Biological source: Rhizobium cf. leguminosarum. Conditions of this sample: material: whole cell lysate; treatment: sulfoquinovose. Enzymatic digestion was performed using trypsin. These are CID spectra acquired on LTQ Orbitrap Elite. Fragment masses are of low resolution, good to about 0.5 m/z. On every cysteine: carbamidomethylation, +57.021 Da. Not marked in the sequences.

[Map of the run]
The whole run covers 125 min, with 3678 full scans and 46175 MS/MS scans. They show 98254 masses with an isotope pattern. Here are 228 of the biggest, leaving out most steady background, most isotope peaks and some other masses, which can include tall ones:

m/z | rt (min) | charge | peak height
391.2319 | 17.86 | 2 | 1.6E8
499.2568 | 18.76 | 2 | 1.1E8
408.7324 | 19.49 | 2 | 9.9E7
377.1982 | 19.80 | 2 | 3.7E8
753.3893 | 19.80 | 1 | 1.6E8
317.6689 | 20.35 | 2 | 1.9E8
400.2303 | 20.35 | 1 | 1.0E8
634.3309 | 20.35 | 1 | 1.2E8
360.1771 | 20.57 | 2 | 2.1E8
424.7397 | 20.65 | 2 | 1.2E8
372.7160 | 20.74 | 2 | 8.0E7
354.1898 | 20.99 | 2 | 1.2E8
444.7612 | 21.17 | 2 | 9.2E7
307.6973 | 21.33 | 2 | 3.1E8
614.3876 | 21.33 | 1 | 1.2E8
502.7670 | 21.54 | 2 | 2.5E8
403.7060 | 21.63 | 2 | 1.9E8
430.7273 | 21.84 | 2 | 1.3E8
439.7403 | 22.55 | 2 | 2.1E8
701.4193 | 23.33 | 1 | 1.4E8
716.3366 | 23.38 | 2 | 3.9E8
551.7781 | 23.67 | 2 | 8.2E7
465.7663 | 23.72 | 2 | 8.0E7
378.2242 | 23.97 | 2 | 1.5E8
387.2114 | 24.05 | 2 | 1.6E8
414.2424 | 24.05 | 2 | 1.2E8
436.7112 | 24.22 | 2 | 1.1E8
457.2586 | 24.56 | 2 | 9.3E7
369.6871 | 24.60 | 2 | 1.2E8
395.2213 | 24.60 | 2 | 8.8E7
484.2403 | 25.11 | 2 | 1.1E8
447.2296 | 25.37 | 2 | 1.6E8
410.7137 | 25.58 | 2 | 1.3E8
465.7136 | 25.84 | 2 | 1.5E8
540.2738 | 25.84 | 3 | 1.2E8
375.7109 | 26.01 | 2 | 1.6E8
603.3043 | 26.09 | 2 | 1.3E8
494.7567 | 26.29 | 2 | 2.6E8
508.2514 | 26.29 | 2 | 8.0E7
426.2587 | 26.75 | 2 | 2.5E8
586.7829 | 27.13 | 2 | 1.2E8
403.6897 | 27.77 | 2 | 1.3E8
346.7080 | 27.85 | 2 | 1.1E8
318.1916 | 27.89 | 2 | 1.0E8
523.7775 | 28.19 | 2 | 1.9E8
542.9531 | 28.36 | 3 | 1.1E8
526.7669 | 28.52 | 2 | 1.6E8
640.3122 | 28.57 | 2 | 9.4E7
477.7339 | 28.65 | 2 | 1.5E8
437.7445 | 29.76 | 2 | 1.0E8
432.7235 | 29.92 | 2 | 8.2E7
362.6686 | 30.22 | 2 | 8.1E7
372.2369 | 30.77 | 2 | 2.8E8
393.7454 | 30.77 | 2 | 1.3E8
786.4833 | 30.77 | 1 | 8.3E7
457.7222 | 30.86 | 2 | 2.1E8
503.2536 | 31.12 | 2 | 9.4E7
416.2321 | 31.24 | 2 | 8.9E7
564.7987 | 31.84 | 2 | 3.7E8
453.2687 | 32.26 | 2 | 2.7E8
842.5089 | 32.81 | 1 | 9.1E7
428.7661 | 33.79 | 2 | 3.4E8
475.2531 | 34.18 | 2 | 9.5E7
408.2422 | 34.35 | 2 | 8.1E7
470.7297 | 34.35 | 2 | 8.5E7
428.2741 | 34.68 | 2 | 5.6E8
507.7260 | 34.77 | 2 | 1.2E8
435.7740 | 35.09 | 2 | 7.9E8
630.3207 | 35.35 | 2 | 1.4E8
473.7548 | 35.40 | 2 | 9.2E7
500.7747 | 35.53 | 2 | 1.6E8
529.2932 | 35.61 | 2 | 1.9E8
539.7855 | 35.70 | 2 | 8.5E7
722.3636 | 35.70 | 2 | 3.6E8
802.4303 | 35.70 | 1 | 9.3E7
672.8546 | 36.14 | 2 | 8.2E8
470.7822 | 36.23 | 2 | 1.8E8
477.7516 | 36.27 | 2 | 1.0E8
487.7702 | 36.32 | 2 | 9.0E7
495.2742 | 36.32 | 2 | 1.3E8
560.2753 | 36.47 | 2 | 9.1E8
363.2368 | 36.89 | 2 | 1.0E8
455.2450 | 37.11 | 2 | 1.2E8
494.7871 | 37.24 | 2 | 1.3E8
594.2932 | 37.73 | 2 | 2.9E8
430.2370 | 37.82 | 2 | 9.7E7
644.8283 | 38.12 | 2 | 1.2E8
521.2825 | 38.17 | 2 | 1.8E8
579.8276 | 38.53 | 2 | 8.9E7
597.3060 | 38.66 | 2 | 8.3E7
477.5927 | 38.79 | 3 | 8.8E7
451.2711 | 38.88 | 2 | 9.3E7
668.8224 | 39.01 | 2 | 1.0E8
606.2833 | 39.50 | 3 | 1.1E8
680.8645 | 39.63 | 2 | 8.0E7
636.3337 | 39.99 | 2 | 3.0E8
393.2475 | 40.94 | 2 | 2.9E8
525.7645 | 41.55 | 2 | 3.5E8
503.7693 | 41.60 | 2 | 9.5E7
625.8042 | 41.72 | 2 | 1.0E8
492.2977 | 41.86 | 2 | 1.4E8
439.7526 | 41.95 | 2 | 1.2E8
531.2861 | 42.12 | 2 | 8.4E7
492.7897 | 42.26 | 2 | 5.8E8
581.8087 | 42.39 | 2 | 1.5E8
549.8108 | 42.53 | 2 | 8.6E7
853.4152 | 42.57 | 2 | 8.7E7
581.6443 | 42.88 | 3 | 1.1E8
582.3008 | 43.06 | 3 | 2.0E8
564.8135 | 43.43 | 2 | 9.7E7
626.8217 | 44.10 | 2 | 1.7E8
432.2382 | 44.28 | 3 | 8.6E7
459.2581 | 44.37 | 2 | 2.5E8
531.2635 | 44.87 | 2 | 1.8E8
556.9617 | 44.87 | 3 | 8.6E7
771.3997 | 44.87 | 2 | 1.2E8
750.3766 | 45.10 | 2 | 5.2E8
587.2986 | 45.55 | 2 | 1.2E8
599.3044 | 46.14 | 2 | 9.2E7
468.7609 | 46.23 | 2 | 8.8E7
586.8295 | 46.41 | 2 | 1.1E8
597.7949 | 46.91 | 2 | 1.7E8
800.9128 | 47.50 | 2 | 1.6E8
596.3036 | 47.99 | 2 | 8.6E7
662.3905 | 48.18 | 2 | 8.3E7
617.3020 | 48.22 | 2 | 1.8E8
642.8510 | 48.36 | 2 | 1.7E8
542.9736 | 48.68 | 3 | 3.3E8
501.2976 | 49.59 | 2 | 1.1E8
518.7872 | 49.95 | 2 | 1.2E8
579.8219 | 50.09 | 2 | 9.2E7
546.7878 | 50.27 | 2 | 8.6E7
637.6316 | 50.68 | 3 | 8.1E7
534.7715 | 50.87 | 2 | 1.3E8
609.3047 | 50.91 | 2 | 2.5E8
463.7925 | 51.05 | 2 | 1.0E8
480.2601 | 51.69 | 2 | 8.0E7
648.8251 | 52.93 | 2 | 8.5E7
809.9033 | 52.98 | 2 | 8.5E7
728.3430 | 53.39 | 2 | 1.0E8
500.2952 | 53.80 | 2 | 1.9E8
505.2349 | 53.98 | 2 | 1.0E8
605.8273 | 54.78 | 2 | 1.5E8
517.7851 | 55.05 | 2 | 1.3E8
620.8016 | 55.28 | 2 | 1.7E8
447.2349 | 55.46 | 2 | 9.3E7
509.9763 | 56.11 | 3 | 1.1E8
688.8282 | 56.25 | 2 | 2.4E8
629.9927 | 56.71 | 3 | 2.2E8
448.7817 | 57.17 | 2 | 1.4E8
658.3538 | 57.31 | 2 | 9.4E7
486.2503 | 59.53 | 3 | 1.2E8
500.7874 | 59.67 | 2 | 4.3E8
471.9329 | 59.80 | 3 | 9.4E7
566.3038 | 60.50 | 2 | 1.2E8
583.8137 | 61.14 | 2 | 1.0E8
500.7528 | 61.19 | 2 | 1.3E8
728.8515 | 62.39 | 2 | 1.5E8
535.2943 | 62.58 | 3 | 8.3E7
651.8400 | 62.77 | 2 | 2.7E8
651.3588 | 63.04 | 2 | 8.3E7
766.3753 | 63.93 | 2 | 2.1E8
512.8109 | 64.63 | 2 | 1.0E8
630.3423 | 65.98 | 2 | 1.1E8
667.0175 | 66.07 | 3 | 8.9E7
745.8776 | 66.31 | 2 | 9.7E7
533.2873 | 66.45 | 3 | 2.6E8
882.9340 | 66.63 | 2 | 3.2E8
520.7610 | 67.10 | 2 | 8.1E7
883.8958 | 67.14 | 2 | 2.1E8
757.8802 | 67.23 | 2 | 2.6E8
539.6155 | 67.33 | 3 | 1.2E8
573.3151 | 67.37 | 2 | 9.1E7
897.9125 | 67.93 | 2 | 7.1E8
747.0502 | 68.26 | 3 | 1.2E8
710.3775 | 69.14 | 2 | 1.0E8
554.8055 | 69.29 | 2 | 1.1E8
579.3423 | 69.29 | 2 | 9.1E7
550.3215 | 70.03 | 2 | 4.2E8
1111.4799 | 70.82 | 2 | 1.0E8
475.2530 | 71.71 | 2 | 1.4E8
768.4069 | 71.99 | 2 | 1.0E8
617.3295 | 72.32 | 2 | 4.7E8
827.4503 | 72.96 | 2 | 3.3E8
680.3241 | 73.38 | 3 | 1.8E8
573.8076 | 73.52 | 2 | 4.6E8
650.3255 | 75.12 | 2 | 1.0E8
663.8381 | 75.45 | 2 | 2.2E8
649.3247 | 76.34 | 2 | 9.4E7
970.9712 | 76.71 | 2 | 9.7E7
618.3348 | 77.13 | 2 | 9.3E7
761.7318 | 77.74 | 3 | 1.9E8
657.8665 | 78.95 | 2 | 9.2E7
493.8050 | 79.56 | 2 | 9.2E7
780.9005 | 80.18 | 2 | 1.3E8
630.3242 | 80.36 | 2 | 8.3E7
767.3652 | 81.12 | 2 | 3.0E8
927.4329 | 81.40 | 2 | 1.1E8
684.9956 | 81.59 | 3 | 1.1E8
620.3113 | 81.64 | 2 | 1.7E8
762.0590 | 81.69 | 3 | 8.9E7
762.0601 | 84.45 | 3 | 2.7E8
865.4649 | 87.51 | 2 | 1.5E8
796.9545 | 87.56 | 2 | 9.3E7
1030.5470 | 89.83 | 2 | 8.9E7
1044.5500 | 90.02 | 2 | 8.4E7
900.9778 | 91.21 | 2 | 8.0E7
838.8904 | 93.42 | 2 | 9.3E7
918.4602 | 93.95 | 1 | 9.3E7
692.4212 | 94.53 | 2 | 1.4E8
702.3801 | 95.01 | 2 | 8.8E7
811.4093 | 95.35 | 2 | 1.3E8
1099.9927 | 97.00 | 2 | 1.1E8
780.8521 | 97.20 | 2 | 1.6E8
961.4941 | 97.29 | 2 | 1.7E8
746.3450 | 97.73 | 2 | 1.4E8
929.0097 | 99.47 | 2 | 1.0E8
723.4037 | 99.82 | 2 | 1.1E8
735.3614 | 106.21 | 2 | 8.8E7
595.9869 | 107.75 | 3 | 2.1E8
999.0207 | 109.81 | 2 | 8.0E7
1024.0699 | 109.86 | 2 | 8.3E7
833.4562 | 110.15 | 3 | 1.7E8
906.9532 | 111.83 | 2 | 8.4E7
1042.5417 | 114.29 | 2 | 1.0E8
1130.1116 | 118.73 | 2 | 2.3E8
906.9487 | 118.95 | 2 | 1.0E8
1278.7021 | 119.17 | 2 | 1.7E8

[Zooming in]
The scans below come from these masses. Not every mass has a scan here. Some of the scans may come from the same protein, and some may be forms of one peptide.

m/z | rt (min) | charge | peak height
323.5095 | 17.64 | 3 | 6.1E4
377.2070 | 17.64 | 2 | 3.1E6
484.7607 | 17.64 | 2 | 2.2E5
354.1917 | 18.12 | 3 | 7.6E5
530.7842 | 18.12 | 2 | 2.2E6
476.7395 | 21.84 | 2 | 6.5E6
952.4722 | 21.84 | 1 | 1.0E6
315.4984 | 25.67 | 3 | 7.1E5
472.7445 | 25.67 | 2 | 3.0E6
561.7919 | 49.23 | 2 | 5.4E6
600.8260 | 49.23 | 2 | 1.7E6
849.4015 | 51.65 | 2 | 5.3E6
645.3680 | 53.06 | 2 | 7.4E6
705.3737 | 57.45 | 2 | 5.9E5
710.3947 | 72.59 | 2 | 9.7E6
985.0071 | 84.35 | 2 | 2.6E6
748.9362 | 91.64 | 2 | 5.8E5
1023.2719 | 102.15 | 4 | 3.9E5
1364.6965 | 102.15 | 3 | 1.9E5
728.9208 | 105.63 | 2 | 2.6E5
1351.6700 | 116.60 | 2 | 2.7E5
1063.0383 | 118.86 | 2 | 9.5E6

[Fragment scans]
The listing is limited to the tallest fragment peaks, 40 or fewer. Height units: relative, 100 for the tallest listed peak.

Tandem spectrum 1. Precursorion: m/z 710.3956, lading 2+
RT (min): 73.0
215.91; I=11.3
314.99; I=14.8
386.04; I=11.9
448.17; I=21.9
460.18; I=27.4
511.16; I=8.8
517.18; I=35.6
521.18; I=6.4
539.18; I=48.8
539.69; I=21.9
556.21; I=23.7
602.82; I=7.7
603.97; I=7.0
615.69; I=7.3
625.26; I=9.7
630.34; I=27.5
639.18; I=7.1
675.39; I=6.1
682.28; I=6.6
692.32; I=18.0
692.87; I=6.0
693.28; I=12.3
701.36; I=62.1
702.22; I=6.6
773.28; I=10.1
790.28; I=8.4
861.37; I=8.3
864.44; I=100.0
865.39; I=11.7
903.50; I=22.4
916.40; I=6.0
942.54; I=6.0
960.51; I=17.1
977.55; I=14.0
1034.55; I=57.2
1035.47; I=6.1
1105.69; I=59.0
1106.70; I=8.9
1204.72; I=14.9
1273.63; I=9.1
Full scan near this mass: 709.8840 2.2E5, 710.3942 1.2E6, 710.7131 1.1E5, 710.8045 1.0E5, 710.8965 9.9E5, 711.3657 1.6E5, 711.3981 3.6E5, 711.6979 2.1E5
Labelled peaks:
y(4)	460.18
y(5)	517.18
y(6)	630.34
y(8)	864.44
y(9)	977.55
y(10)	1034.55
y(11)	1105.69
y(12)	1204.72
y(12)^2+	602.82
b(2)	215.91
b(3)	314.99
b(4)	386.04
b(6)	556.21
b(8)	790.28
b(9)	903.50
b(10)	960.51
b(13)	1273.63
b(6)-NH3	539.18
b(8)-NH3	773.28
b(10)-H2O	942.54
y(8) M+1	865.39
y(10) M+1	1035.47
y(11) M+1	1106.70
Putative peptide: TNVAGIYAIGDVVK
Reliability: 0.99
Could also be: n/a

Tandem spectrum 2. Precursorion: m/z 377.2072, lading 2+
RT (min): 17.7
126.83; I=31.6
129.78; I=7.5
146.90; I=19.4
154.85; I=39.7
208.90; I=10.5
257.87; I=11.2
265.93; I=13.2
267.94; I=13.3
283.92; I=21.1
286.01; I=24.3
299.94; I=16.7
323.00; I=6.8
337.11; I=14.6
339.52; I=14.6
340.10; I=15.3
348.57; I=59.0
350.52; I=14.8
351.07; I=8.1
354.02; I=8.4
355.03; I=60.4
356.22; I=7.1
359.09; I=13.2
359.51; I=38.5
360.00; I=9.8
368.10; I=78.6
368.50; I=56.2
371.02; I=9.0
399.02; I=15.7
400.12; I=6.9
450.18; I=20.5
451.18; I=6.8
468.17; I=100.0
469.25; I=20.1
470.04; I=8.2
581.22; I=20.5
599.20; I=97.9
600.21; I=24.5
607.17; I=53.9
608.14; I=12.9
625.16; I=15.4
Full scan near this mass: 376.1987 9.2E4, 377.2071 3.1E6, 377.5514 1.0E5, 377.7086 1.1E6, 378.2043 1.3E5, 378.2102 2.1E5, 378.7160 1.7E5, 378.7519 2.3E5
Labelled peaks:
y(1)	146.90
y(2)	283.92
y(3)	355.03
y(4)	468.17
y(5)	599.20
y(6)^2+	348.57
b(2)	154.85
b(3)	286.01
b(4)	399.02
b(6)	607.17
y(1)-NH3	129.78
y(2)-H2O	265.93
y(3)-H2O	337.11
b(3)-H2O	267.94
a(2)	126.83
a(4)	371.02
p-H2O^2+	368.10
y(3) M+1	356.22
y(4) M+1	469.25
y(5) M+1	600.21
b(6) M+1	608.14
Putative peptide: GPMLAHK
Reliability: 0.99
Could also be: n/a

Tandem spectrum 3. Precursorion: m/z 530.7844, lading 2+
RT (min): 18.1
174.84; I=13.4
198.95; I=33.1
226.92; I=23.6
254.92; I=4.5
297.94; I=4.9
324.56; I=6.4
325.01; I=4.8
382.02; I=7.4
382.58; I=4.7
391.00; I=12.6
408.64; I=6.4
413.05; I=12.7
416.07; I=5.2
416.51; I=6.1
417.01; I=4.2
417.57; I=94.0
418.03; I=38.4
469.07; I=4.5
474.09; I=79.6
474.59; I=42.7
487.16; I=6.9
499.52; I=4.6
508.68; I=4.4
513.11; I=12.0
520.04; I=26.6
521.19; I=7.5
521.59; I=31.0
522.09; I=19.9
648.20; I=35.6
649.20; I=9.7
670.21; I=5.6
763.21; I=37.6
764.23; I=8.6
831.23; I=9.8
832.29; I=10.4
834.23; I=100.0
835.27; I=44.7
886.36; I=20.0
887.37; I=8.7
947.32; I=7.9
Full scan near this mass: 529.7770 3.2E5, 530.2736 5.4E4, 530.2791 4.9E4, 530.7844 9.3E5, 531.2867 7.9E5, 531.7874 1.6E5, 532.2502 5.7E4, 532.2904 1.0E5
Labelled peaks:
y(1)	174.84
y(3)	391.00
y(4)	520.04
y(5)	648.20
y(5)^2+	324.56
y(6)	763.21
y(6)^2+	382.02
y(7)	834.23
y(7)^2+	417.57
y(8)	947.32
y(8)^2+	474.09
b(2)	226.92
b(3)	297.94
b(4)	413.05
b(6)	670.21
b(8)	886.36
y(7)-H2O^2+	408.64
a(2)	198.95
a(5)	513.11
p-H2O^2+	521.59
y(4) M+1	521.19
y(5) M+1	649.20
y(6) M+1	764.23
y(7) M+1	835.27
b(8) M+1	887.37
Putative peptide: ILADKETDR
Reliability: 0.99
Could also be: n/a

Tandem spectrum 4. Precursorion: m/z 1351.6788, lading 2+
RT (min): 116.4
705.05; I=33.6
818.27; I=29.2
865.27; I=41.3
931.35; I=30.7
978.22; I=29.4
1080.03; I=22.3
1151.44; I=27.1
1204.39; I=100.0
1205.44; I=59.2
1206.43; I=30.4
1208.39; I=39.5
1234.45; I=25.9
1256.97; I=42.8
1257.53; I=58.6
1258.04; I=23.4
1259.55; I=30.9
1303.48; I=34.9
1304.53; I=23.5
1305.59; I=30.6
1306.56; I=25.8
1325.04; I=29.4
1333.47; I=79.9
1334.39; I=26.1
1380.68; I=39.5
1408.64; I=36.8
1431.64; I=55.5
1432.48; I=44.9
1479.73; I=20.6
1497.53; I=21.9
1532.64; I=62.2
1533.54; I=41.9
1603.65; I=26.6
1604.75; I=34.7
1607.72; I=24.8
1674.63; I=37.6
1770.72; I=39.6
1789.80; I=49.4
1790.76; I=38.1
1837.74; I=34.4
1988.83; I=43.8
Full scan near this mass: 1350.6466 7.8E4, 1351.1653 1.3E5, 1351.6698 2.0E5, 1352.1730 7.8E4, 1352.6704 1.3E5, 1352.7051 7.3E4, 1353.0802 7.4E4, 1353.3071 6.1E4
Labelled peaks:
y(7)	865.27
y(8)	978.22
y(10)	1208.39
y(12)	1408.64
y(12)^2+	705.05
y(14)	1607.72
y(18)	1988.83
y(20)^2+	1080.03
b(18)	1837.74
Putative peptide: DGEIEVAGPNLAQSLTELGLIDEYR
Reliability: 0.90
Could also be: n/a

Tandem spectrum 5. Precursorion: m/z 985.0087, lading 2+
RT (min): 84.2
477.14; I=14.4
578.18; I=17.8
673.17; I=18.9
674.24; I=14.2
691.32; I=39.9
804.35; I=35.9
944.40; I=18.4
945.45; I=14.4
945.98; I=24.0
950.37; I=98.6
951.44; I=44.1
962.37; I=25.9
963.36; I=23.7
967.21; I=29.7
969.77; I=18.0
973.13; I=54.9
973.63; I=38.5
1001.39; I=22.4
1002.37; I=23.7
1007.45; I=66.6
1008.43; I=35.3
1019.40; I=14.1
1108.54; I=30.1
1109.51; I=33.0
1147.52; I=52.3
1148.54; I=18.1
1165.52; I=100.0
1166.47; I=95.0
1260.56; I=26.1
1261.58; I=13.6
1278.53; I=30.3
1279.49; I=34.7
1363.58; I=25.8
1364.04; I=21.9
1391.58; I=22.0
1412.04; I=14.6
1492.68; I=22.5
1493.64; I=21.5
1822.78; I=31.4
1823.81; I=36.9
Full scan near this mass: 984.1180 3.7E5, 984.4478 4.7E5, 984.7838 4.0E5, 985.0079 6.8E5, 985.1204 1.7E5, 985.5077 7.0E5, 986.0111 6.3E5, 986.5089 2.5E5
Labelled peaks:
y(4)	477.14
y(9)	950.37
y(10)	1007.45
y(11)	1108.54
y(12)	1165.52
y(13)	1278.53
y(14)	1391.58
b(5)	578.18
b(6)	691.32
b(7)	804.35
b(9)	962.37
b(10)	1019.40
b(15)	1492.68
b(18)	1822.78
y(13)-H2O	1260.56
b(6)-H2O	673.17
b(9)-H2O	944.40
b(10)-H2O	1001.39
y(9) M+1	951.44
y(10) M+1	1008.43
b(15) M+1	1493.64
b(18) M+1	1823.81
Putative peptide: SYDVIIIGTGPGGYVCAVK
Reliability: 0.90
Could also be: n/a

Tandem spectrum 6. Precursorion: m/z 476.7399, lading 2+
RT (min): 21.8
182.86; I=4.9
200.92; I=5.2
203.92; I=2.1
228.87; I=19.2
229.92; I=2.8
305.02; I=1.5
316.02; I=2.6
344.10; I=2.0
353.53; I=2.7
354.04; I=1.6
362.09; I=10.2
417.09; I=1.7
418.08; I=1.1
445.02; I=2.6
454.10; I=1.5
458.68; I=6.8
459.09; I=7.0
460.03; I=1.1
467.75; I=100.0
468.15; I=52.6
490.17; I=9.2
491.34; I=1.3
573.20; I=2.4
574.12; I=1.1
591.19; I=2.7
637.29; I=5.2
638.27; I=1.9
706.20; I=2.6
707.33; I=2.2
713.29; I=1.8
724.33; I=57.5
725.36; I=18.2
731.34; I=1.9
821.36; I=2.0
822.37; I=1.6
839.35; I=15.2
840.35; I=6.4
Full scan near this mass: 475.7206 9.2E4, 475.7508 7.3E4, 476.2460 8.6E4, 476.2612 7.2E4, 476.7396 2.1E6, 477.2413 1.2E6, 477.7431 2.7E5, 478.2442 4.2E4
Labelled peaks:
y(2)	203.92
y(4)	362.09
y(5)	490.17
y(6)	637.29
y(7)	724.33
y(8)	839.35
b(2)	228.87
b(3)	316.02
b(5)	591.19
y(4)-H2O	344.10
y(7)-H2O	706.20
y(8)-H2O	821.36
b(4)-H2O	445.02
b(5)-H2O	573.20
a(2)	200.92
p-H2O^2+	467.75
y(5) M+1	491.34
y(6) M+1	638.27
y(7) M+1	725.36
y(8) M+1	840.35
Putative peptide: IDSFQGTGK
Reliability: 0.99
Could also be: n/a

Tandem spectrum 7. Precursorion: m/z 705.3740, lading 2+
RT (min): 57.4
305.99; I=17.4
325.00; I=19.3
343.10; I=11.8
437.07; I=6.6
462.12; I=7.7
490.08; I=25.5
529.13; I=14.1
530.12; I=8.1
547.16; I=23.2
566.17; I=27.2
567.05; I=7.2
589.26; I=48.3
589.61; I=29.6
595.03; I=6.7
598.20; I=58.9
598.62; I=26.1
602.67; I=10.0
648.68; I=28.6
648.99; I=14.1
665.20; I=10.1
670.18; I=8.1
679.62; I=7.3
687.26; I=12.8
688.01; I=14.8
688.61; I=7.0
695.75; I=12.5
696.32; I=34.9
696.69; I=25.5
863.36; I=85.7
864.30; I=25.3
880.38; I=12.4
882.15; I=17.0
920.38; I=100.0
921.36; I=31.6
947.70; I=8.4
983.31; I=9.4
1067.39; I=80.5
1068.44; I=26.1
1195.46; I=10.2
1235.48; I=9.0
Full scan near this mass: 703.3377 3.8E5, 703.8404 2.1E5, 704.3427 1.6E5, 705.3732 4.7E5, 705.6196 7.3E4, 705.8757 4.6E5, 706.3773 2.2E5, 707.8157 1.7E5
Labelled peaks:
y(3)	437.07
y(4)	566.17
y(5)	665.20
y(7)	863.36
y(8)	920.38
y(9)	1067.39
y(10)	1195.46
y(10)^2+	598.20
y(11)^2+	648.68
b(3)	343.10
b(4)	490.08
b(5)	547.16
b(11)	1235.48
y(10)-H2O^2+	589.26
b(3)-H2O	325.00
b(5)-H2O	529.13
a(4)	462.12
p-H2O^2+	696.32
y(4) M+1	567.05
y(7) M+1	864.30
y(8) M+1	921.36
y(9) M+1	1068.44
Putative peptide: ITQFGPTVEVYR
Reliability: 0.99
Could also be: n/a

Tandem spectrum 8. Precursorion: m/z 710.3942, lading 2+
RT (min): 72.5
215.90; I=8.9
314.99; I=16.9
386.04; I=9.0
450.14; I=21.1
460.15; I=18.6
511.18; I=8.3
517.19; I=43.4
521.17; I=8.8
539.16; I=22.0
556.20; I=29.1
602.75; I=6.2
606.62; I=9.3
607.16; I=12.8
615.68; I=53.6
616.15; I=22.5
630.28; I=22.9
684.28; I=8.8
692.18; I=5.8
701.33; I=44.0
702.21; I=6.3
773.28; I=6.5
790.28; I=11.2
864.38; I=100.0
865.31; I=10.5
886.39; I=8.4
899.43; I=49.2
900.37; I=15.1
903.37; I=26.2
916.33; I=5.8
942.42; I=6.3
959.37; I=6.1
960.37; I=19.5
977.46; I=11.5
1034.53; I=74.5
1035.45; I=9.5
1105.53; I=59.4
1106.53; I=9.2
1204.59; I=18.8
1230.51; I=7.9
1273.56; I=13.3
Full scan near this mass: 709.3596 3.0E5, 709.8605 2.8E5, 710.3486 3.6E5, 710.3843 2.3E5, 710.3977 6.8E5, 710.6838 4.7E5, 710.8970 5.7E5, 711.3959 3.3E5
The same precursor as scan 1 and at about the same time. Recurring here: scan 1's y(5), y(6), y(8), y(9), y(10), y(11), y(12) and y(12)^2+.
Labelled peaks:
y(4)	460.15
y(5)	517.19
y(6)	630.28
y(8)	864.38
y(9)	977.46
y(10)	1034.53
y(11)	1105.53
y(12)	1204.59
y(12)^2+	602.75
b(2)	215.90
b(3)	314.99
b(4)	386.04
b(6)	556.20
b(8)	790.28
b(9)	903.37
b(10)	960.37
b(13)	1273.56
y(7)-NH3	684.28
y(9)-H2O	959.37
b(6)-NH3	539.16
b(8)-NH3	773.28
b(9)-NH3	886.39
b(10)-H2O	942.42
y(8) M+1	865.31
y(10) M+1	1035.45
y(11) M+1	1106.53
Putative peptide: TNVAGIYAIGDVVK
Reliability: 0.99
Could also be: n/a

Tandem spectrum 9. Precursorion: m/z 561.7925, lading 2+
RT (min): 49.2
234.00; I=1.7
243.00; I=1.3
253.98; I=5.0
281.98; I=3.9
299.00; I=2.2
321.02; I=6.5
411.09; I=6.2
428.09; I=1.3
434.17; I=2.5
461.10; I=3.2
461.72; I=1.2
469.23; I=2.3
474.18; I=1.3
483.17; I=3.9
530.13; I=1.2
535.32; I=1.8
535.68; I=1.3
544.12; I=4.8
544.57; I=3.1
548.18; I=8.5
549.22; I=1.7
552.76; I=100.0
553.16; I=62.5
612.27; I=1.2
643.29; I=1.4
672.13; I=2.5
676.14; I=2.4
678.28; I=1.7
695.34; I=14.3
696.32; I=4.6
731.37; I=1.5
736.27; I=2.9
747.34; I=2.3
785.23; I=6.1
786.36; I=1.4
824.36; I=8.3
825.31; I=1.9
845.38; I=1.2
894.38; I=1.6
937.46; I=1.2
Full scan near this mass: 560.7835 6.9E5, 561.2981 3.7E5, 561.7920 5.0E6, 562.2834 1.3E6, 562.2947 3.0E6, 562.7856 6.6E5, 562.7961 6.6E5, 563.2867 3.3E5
Labelled peaks:
y(3)	321.02
y(4)	434.17
y(5)	548.18
y(6)	695.34
y(7)	824.36
y(8)^2+	469.23
b(3)	299.00
b(3)-NH3	281.98
b(4)-NH3	411.09
b(6)-NH3	672.13
b(7)-NH3	785.23
p-H2O^2+	552.76
y(5) M+1	549.22
y(6) M+1	696.32
b(7)-NH3 M+1	786.36
y(7) M+1	825.31
Putative peptide: QGIEFNLSSK
Reliability: 0.99
Could also be: n/a

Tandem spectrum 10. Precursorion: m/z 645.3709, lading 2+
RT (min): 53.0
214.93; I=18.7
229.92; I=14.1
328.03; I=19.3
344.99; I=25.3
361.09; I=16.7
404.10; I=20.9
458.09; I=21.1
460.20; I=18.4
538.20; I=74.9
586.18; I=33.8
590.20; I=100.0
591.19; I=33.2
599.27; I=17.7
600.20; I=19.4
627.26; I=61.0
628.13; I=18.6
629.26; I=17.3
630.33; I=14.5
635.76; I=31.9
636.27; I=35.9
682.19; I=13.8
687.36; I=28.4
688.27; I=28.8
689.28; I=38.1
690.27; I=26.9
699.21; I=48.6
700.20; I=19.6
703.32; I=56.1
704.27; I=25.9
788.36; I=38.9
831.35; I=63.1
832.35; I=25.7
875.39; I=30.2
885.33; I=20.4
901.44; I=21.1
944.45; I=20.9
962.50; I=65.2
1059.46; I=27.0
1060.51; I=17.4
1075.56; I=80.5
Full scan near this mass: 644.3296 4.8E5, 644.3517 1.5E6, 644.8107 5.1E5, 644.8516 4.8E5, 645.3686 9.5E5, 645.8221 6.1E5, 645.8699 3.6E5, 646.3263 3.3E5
Labelled peaks:
y(4)	460.20
y(6)	630.33
y(7)	687.36
y(8)	788.36
y(9)	875.39
y(10)	962.50
y(11)	1075.56
y(11)^2+	538.20
b(3)	328.03
b(10)	901.44
y(10)-H2O	944.45
p-H2O^2+	636.27
Putative peptide: TIISSTGGIALEK
Reliability: 0.99
Could also be: n/a

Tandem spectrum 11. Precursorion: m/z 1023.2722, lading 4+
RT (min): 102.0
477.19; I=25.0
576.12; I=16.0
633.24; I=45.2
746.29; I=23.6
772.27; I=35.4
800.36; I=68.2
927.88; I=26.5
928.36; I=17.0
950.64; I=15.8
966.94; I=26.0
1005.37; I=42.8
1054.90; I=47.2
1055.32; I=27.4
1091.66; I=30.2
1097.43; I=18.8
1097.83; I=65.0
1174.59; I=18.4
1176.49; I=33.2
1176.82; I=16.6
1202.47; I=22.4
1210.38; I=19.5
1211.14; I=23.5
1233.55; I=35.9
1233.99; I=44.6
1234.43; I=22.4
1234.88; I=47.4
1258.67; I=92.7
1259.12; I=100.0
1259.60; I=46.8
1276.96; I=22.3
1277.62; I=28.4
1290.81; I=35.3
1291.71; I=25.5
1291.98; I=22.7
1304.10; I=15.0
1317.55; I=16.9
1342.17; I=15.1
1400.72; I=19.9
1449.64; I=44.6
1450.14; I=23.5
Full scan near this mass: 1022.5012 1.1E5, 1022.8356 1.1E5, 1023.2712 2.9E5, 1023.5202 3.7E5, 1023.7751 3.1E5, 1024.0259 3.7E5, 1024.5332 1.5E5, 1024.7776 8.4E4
Labelled peaks:
y(8)	800.36
y(9)	928.36
b(23)^2+	1202.47
b(24)^2+	1258.67
b(28)^2+	1449.64
b(28)^3+	966.94
b(30)^3+	1054.90
b(31)^3+	1097.83
y(11)-H2O	1174.59
Putative peptide: AEDEGVALAEILAGQHGHVNYEVIPSVVYTQPEIASVGK
Reliability: 0.90
Could also be: n/a

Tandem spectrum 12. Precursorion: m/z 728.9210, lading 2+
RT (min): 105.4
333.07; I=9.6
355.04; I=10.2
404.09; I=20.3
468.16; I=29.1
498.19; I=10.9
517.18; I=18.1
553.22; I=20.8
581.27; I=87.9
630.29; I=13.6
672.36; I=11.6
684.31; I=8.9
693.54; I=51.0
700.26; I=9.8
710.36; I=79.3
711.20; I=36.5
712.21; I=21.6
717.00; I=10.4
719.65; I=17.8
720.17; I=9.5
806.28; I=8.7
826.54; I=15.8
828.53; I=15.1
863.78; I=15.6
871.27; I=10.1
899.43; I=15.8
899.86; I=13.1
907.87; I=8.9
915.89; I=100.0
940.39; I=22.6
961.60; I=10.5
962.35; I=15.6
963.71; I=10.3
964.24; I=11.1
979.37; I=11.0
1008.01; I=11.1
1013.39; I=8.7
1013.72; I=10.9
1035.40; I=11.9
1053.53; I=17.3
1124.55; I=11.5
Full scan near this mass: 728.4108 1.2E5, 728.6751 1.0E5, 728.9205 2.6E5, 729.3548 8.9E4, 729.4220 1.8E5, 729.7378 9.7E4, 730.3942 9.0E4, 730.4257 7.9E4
Labelled peaks:
y(3)	333.07
y(4)	404.09
y(5)	517.18
y(6)	630.29
y(8)	828.53
b(9)	940.39
b(10)	1053.53
b(11)	1124.55
b(7)-H2O	710.36
a(7)	700.26
b(7)-H2O M+1	711.20
Putative peptide: VTLDAEVVLIATGR
Reliability: 0.90
Could also be: n/a

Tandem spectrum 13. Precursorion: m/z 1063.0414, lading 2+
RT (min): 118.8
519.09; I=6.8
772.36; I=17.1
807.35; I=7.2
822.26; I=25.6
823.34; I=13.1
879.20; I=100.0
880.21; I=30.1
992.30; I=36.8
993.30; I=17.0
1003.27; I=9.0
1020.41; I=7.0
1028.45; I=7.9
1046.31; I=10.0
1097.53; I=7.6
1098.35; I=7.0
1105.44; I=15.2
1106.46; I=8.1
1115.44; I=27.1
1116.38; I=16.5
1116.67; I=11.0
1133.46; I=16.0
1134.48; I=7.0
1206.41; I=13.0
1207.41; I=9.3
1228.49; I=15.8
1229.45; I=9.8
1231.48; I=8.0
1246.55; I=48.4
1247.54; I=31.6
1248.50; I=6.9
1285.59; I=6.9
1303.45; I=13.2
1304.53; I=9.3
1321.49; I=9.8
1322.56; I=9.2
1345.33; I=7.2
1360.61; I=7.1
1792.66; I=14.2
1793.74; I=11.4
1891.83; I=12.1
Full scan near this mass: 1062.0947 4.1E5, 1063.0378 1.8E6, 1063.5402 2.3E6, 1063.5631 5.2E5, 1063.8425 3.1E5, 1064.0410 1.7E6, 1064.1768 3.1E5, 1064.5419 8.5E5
Labelled peaks:
y(5)	519.09
y(8)	822.26
y(9)	879.20
y(10)	992.30
y(11)	1105.44
y(12)	1206.41
y(13)	1321.49
b(9)	1020.41
b(10)	1133.46
b(11)	1246.55
b(13)	1360.61
b(17)	1792.66
b(18)	1891.83
b(10)-H2O	1115.44
b(11)-H2O	1228.49
b(12)-H2O	1285.59
y(13)-H2O or b(12)	1303.45
y(8) M+1	823.34
y(9) M+1	880.21
y(10) M+1	993.30
y(11) M+1	1106.46
b(10)-H2O M+1	1116.38
b(10) M+1	1134.48
y(12) M+1	1207.41
b(11)-H2O M+1	1229.45
b(11) M+1	1247.54
y(13) M+1	1322.56
b(17) M+1	1793.74
Putative peptide: VTVVEYLDTILGGMDGEVSK
Reliability: 0.99
Could also be: n/a

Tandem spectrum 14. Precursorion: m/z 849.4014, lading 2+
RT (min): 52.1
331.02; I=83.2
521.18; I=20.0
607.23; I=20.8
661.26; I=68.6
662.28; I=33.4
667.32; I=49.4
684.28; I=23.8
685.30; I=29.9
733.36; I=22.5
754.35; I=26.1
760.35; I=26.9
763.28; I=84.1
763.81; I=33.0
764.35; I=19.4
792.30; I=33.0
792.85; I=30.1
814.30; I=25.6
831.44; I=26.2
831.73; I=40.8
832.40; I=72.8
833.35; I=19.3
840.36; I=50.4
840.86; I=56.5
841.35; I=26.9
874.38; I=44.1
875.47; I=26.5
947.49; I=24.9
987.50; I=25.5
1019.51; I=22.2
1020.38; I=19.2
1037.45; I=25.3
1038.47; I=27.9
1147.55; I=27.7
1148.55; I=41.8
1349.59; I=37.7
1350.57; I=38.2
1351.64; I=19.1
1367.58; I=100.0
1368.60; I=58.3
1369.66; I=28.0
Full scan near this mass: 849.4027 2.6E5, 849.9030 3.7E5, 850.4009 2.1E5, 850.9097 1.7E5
Labelled peaks:
y(3)	331.02
y(6)	661.26
y(7)	760.35
y(8)	874.38
y(9)	987.50
y(10)	1147.55
y(14)^2+	763.28
y(15)^2+	814.30
b(10)	1037.45
b(13)	1367.58
y(14)-H2O^2+	754.35
b(10)-H2O	1019.51
b(13)-H2O	1349.59
b(13)-NH3	1350.57
p-H2O^2+	840.36
y(6) M+1	662.28
y(8) M+1	875.47
b(13)-NH3 M+1	1351.64
b(13) M+1	1368.60
Putative peptide: ATYGGTCLNVGCIPSK
Reliability: 0.99
Could also be: n/a

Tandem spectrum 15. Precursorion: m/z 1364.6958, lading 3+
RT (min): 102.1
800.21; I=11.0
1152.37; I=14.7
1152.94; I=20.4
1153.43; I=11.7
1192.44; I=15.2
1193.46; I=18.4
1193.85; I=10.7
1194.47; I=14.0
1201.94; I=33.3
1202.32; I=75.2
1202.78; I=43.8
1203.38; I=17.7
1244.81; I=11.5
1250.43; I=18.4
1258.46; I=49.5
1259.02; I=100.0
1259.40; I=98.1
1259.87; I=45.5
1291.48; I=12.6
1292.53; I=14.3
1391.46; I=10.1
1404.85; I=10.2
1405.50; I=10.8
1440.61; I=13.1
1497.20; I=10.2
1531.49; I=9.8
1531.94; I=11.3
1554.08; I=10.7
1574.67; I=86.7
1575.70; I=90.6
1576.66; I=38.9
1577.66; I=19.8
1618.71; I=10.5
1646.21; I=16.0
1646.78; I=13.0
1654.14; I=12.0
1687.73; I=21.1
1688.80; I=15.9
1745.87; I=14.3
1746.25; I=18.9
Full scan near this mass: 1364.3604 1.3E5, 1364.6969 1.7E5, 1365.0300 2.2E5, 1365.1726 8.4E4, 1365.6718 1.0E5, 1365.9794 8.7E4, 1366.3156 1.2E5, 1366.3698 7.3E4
Labelled peaks:
y(8)	800.21
y(11)	1192.44
y(12)	1291.48
y(15)	1574.67
y(16)	1687.73
y(26)^2+	1405.50
y(27)^2+	1440.61
y(28)^2+	1497.20
y(29)^2+	1554.08
y(30)^2+	1618.71
y(31)^2+	1654.14
y(33)^2+	1746.25
b(22)^2+	1152.94
b(23)^2+	1202.32
b(24)^2+	1259.02
b(29)^2+	1531.94
b(31)^2+	1646.21
b(27)-H2O^2+	1391.46
b(12)-H2O or b(23)-H2O^2+	1193.46
b(24)-NH3^2+ or b(24)-H2O^2+	1250.43
y(15) M+1	1575.70
y(16) M+1	1688.80
Putative peptide: AEDEGVALAEILAGQHGHVN[Deamidated]YEVIPSVVYTQPEIASVGK at M+1
Reliability: 0.55
Could also be: AEDEGVALAEILAGQHGHVNYEVIPSVVYTQ[Deamidated]PEIASVGK at M+1 [0.15]; AEDEGVALAEILAGQ[Deamidated]HGHVNYEVIPSVVYTQPEIASVGK at M+1 [0.15]

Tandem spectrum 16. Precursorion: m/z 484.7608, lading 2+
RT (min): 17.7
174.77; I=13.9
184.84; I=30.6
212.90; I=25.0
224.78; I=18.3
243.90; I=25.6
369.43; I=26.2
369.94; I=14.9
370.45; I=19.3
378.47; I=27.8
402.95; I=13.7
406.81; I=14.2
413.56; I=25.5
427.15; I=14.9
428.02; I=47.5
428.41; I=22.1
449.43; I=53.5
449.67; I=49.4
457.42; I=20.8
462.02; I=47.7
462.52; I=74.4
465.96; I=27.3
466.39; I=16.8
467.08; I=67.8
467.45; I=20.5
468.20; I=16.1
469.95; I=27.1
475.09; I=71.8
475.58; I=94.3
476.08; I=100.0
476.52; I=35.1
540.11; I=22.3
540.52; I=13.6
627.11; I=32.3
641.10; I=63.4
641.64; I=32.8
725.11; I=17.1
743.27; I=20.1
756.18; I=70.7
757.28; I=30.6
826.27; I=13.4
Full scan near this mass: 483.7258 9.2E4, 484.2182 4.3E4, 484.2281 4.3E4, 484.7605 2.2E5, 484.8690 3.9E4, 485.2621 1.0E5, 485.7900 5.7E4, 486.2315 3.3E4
Labelled peaks:
y(1)	174.77
y(3)	402.95
y(4)	540.11
y(5)	627.11
y(6)	756.18
y(6)^2+	378.47
y(7)^2+	428.02
b(2)	212.90
a(2)	184.84
p-H2O^2+	475.58
y(6) M+1	757.28
Putative peptide: LVESHVER
Reliability: 0.99
Could also be: n/a

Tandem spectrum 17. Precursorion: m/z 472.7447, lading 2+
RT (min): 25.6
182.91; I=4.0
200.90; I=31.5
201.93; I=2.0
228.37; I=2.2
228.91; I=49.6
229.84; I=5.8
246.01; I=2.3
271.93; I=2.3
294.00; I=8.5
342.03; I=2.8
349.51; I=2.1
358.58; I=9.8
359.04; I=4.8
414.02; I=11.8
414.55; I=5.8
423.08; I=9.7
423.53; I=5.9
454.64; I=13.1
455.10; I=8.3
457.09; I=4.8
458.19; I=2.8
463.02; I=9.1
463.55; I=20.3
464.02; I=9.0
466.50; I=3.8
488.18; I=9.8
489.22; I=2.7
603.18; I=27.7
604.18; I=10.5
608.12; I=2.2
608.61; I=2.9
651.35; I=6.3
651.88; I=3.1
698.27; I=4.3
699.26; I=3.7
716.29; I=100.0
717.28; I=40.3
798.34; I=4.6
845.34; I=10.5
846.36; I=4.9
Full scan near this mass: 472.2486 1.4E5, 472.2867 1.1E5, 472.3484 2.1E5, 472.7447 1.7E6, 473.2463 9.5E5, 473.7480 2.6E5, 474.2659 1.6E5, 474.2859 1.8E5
Labelled peaks:
y(2)	294.00
y(4)	488.18
y(5)	603.18
y(6)	716.29
y(6)^2+	358.58
y(7)	845.34
y(7)^2+	423.08
b(2)	228.91
b(3)	342.03
b(4)	457.09
b(6)	651.35
b(7)	798.34
y(6)-H2O	698.27
a(2)	200.90
p-H2O^2+	463.55
y(4) M+1	489.22
y(5) M+1	604.18
y(6) M+1	717.28
y(7) M+1	846.36
Putative peptide: VEIDGHFK
Reliability: 0.95
Could also be: n/a

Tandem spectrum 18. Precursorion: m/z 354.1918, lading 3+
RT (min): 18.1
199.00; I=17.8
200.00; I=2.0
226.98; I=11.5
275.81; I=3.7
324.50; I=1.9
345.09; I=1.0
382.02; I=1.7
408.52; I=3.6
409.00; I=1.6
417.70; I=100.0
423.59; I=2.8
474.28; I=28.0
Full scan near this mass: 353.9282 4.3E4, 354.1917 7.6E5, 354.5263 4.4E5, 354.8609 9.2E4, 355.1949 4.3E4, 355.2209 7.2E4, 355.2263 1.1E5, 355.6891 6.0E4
The same neutral mass as scan 3, at another charge and at about the same time. Shared peaks include scan 3's b(2), y(7)^2+ and y(8)^2+.
Labelled peaks:
y(7)^2+	417.70
y(8)^2+	474.28
b(2)	226.98
a(2) or b(4)-NH3^2+	199.00
Putative peptide: ILADKETDR
Reliability: 0.99
Could also be: n/a

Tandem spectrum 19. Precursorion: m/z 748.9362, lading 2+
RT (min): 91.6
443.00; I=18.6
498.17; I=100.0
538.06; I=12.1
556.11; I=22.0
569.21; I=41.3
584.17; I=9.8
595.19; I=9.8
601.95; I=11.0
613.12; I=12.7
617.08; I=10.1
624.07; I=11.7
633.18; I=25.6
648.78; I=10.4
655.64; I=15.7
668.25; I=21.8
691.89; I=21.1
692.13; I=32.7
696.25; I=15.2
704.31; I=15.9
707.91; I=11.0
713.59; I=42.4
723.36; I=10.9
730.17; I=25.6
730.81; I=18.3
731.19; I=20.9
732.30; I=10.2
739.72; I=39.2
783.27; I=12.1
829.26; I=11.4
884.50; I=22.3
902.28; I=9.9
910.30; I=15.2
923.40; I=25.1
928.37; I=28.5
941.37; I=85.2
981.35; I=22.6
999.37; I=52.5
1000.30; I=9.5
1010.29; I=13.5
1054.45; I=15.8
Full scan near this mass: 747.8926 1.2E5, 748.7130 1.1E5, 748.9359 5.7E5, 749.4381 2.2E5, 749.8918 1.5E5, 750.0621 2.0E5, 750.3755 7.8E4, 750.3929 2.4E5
Labelled peaks:
y(4)	498.17
y(5)	569.21
y(6)	668.25
y(7)	783.27
y(8)	884.50
y(9)	941.37
y(10)	1054.45
y(11)^2+	584.17
y(12)^2+	648.78
b(4)	443.00
b(5)	556.11
b(6)	613.12
b(8)	829.26
b(9)	928.37
b(10)	999.37
y(9)-H2O	923.40
b(6)-H2O	595.19
b(7)-H2O	696.25
b(9)-H2O	910.30
b(10)-H2O	981.35
p-H2O^2+	739.72
b(10) M+1	1000.30
Putative peptide: SIELLGTDVAPIIR
Reliability: 0.99
Could also be: n/a

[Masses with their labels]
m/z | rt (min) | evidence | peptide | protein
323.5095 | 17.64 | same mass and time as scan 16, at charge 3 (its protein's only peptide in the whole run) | LVESHVER | NAD(P)H dehydrogenase (A0A179BE45) (rests on one peptide)
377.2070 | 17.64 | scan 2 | GPMLAHK | Dihydrolipoyl dehydrogenase (A0A7Y2R826)
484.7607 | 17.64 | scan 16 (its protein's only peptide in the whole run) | LVESHVER | NAD(P)H dehydrogenase (A0A179BE45) (rests on one peptide)
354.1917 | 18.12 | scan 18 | ILADKETDR | Dihydrolipoyl dehydrogenase (A0A7Y2R826)
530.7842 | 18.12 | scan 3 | ILADKETDR | Dihydrolipoyl dehydrogenase (A0A7Y2R826)
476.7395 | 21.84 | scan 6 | IDSFQGTGK | Dihydrolipoyl dehydrogenase (A0A7Y2R826)
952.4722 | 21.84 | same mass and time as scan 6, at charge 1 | IDSFQGTGK | Dihydrolipoyl dehydrogenase (A0A7Y2R826)
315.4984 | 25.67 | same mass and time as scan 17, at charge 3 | VEIDGHFK | Dihydrolipoyl dehydrogenase (A0A7Y2R826)
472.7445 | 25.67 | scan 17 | VEIDGHFK | Dihydrolipoyl dehydrogenase (A0A7Y2R826)
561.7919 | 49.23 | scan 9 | QGIEFNLSSK | Dihydrolipoyl dehydrogenase (A0A7Y2R826)
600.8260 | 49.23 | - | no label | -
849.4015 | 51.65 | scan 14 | ATYGGTCLNVGCIPSK | Dihydrolipoyl dehydrogenase (A0A7Y2R826)
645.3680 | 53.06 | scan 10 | TIISSTGGIALEK | Dihydrolipoyl dehydrogenase (A0A7Y2R826)
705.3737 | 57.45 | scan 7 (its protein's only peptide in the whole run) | ITQFGPTVEVYR | ABC transporter ATP-binding protein (A0A179BPK9) (rests on one peptide)
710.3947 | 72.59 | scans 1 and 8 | TNVAGIYAIGDVVK | Dihydrolipoyl dehydrogenase (A0A7Y2R826)
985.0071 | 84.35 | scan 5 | SYDVIIIGTGPGGYVCAVK | Dihydrolipoyl dehydrogenase (A0A7Y2R826)
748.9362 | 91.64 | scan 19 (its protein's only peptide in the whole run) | SIELLGTDVAPIIR | Luciferase (A0A179BEW2) (rests on one peptide)
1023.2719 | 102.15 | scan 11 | AEDEGVALAEILAGQHGHVNYEVIPSVVYTQPEIASVGK | Dihydrolipoyl dehydrogenase (A0A7Y2R826)
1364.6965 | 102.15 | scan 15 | AEDEGVALAEILAGQHGHVN[Deamidated]YEVIPSVVYTQPEIASVGK at M+1 (uncertain) | Dihydrolipoyl dehydrogenase (A0A7Y2R826)
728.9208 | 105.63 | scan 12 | VTLDAEVVLIATGR | Dihydrolipoyl dehydrogenase (A0A7Y2R826)
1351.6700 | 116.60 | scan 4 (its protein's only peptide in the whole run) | DGEIEVAGPNLAQSLTELGLIDEYR | Deaminase (A0A154IL15) (rests on one peptide)
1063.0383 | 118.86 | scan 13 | VTVVEYLDTILGGMDGEVSK | Dihydrolipoyl dehydrogenase (A0A7Y2R826)

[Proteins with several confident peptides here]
- Scans 1, 2, 3, 5, 6, 8, 9, 10, 11, 12, 13, 14, 15, 17 and 18: 12 peptides of Dihydrolipoyl dehydrogenase (HLI17_23045, A0A7Y2R826, Rhizobium laguerreae). These scans cover residues 2-20, 35-50, 107-115, 161-173, 201-220, 229-238, 262-275, 297-364 and 401-409 of its 468 residues.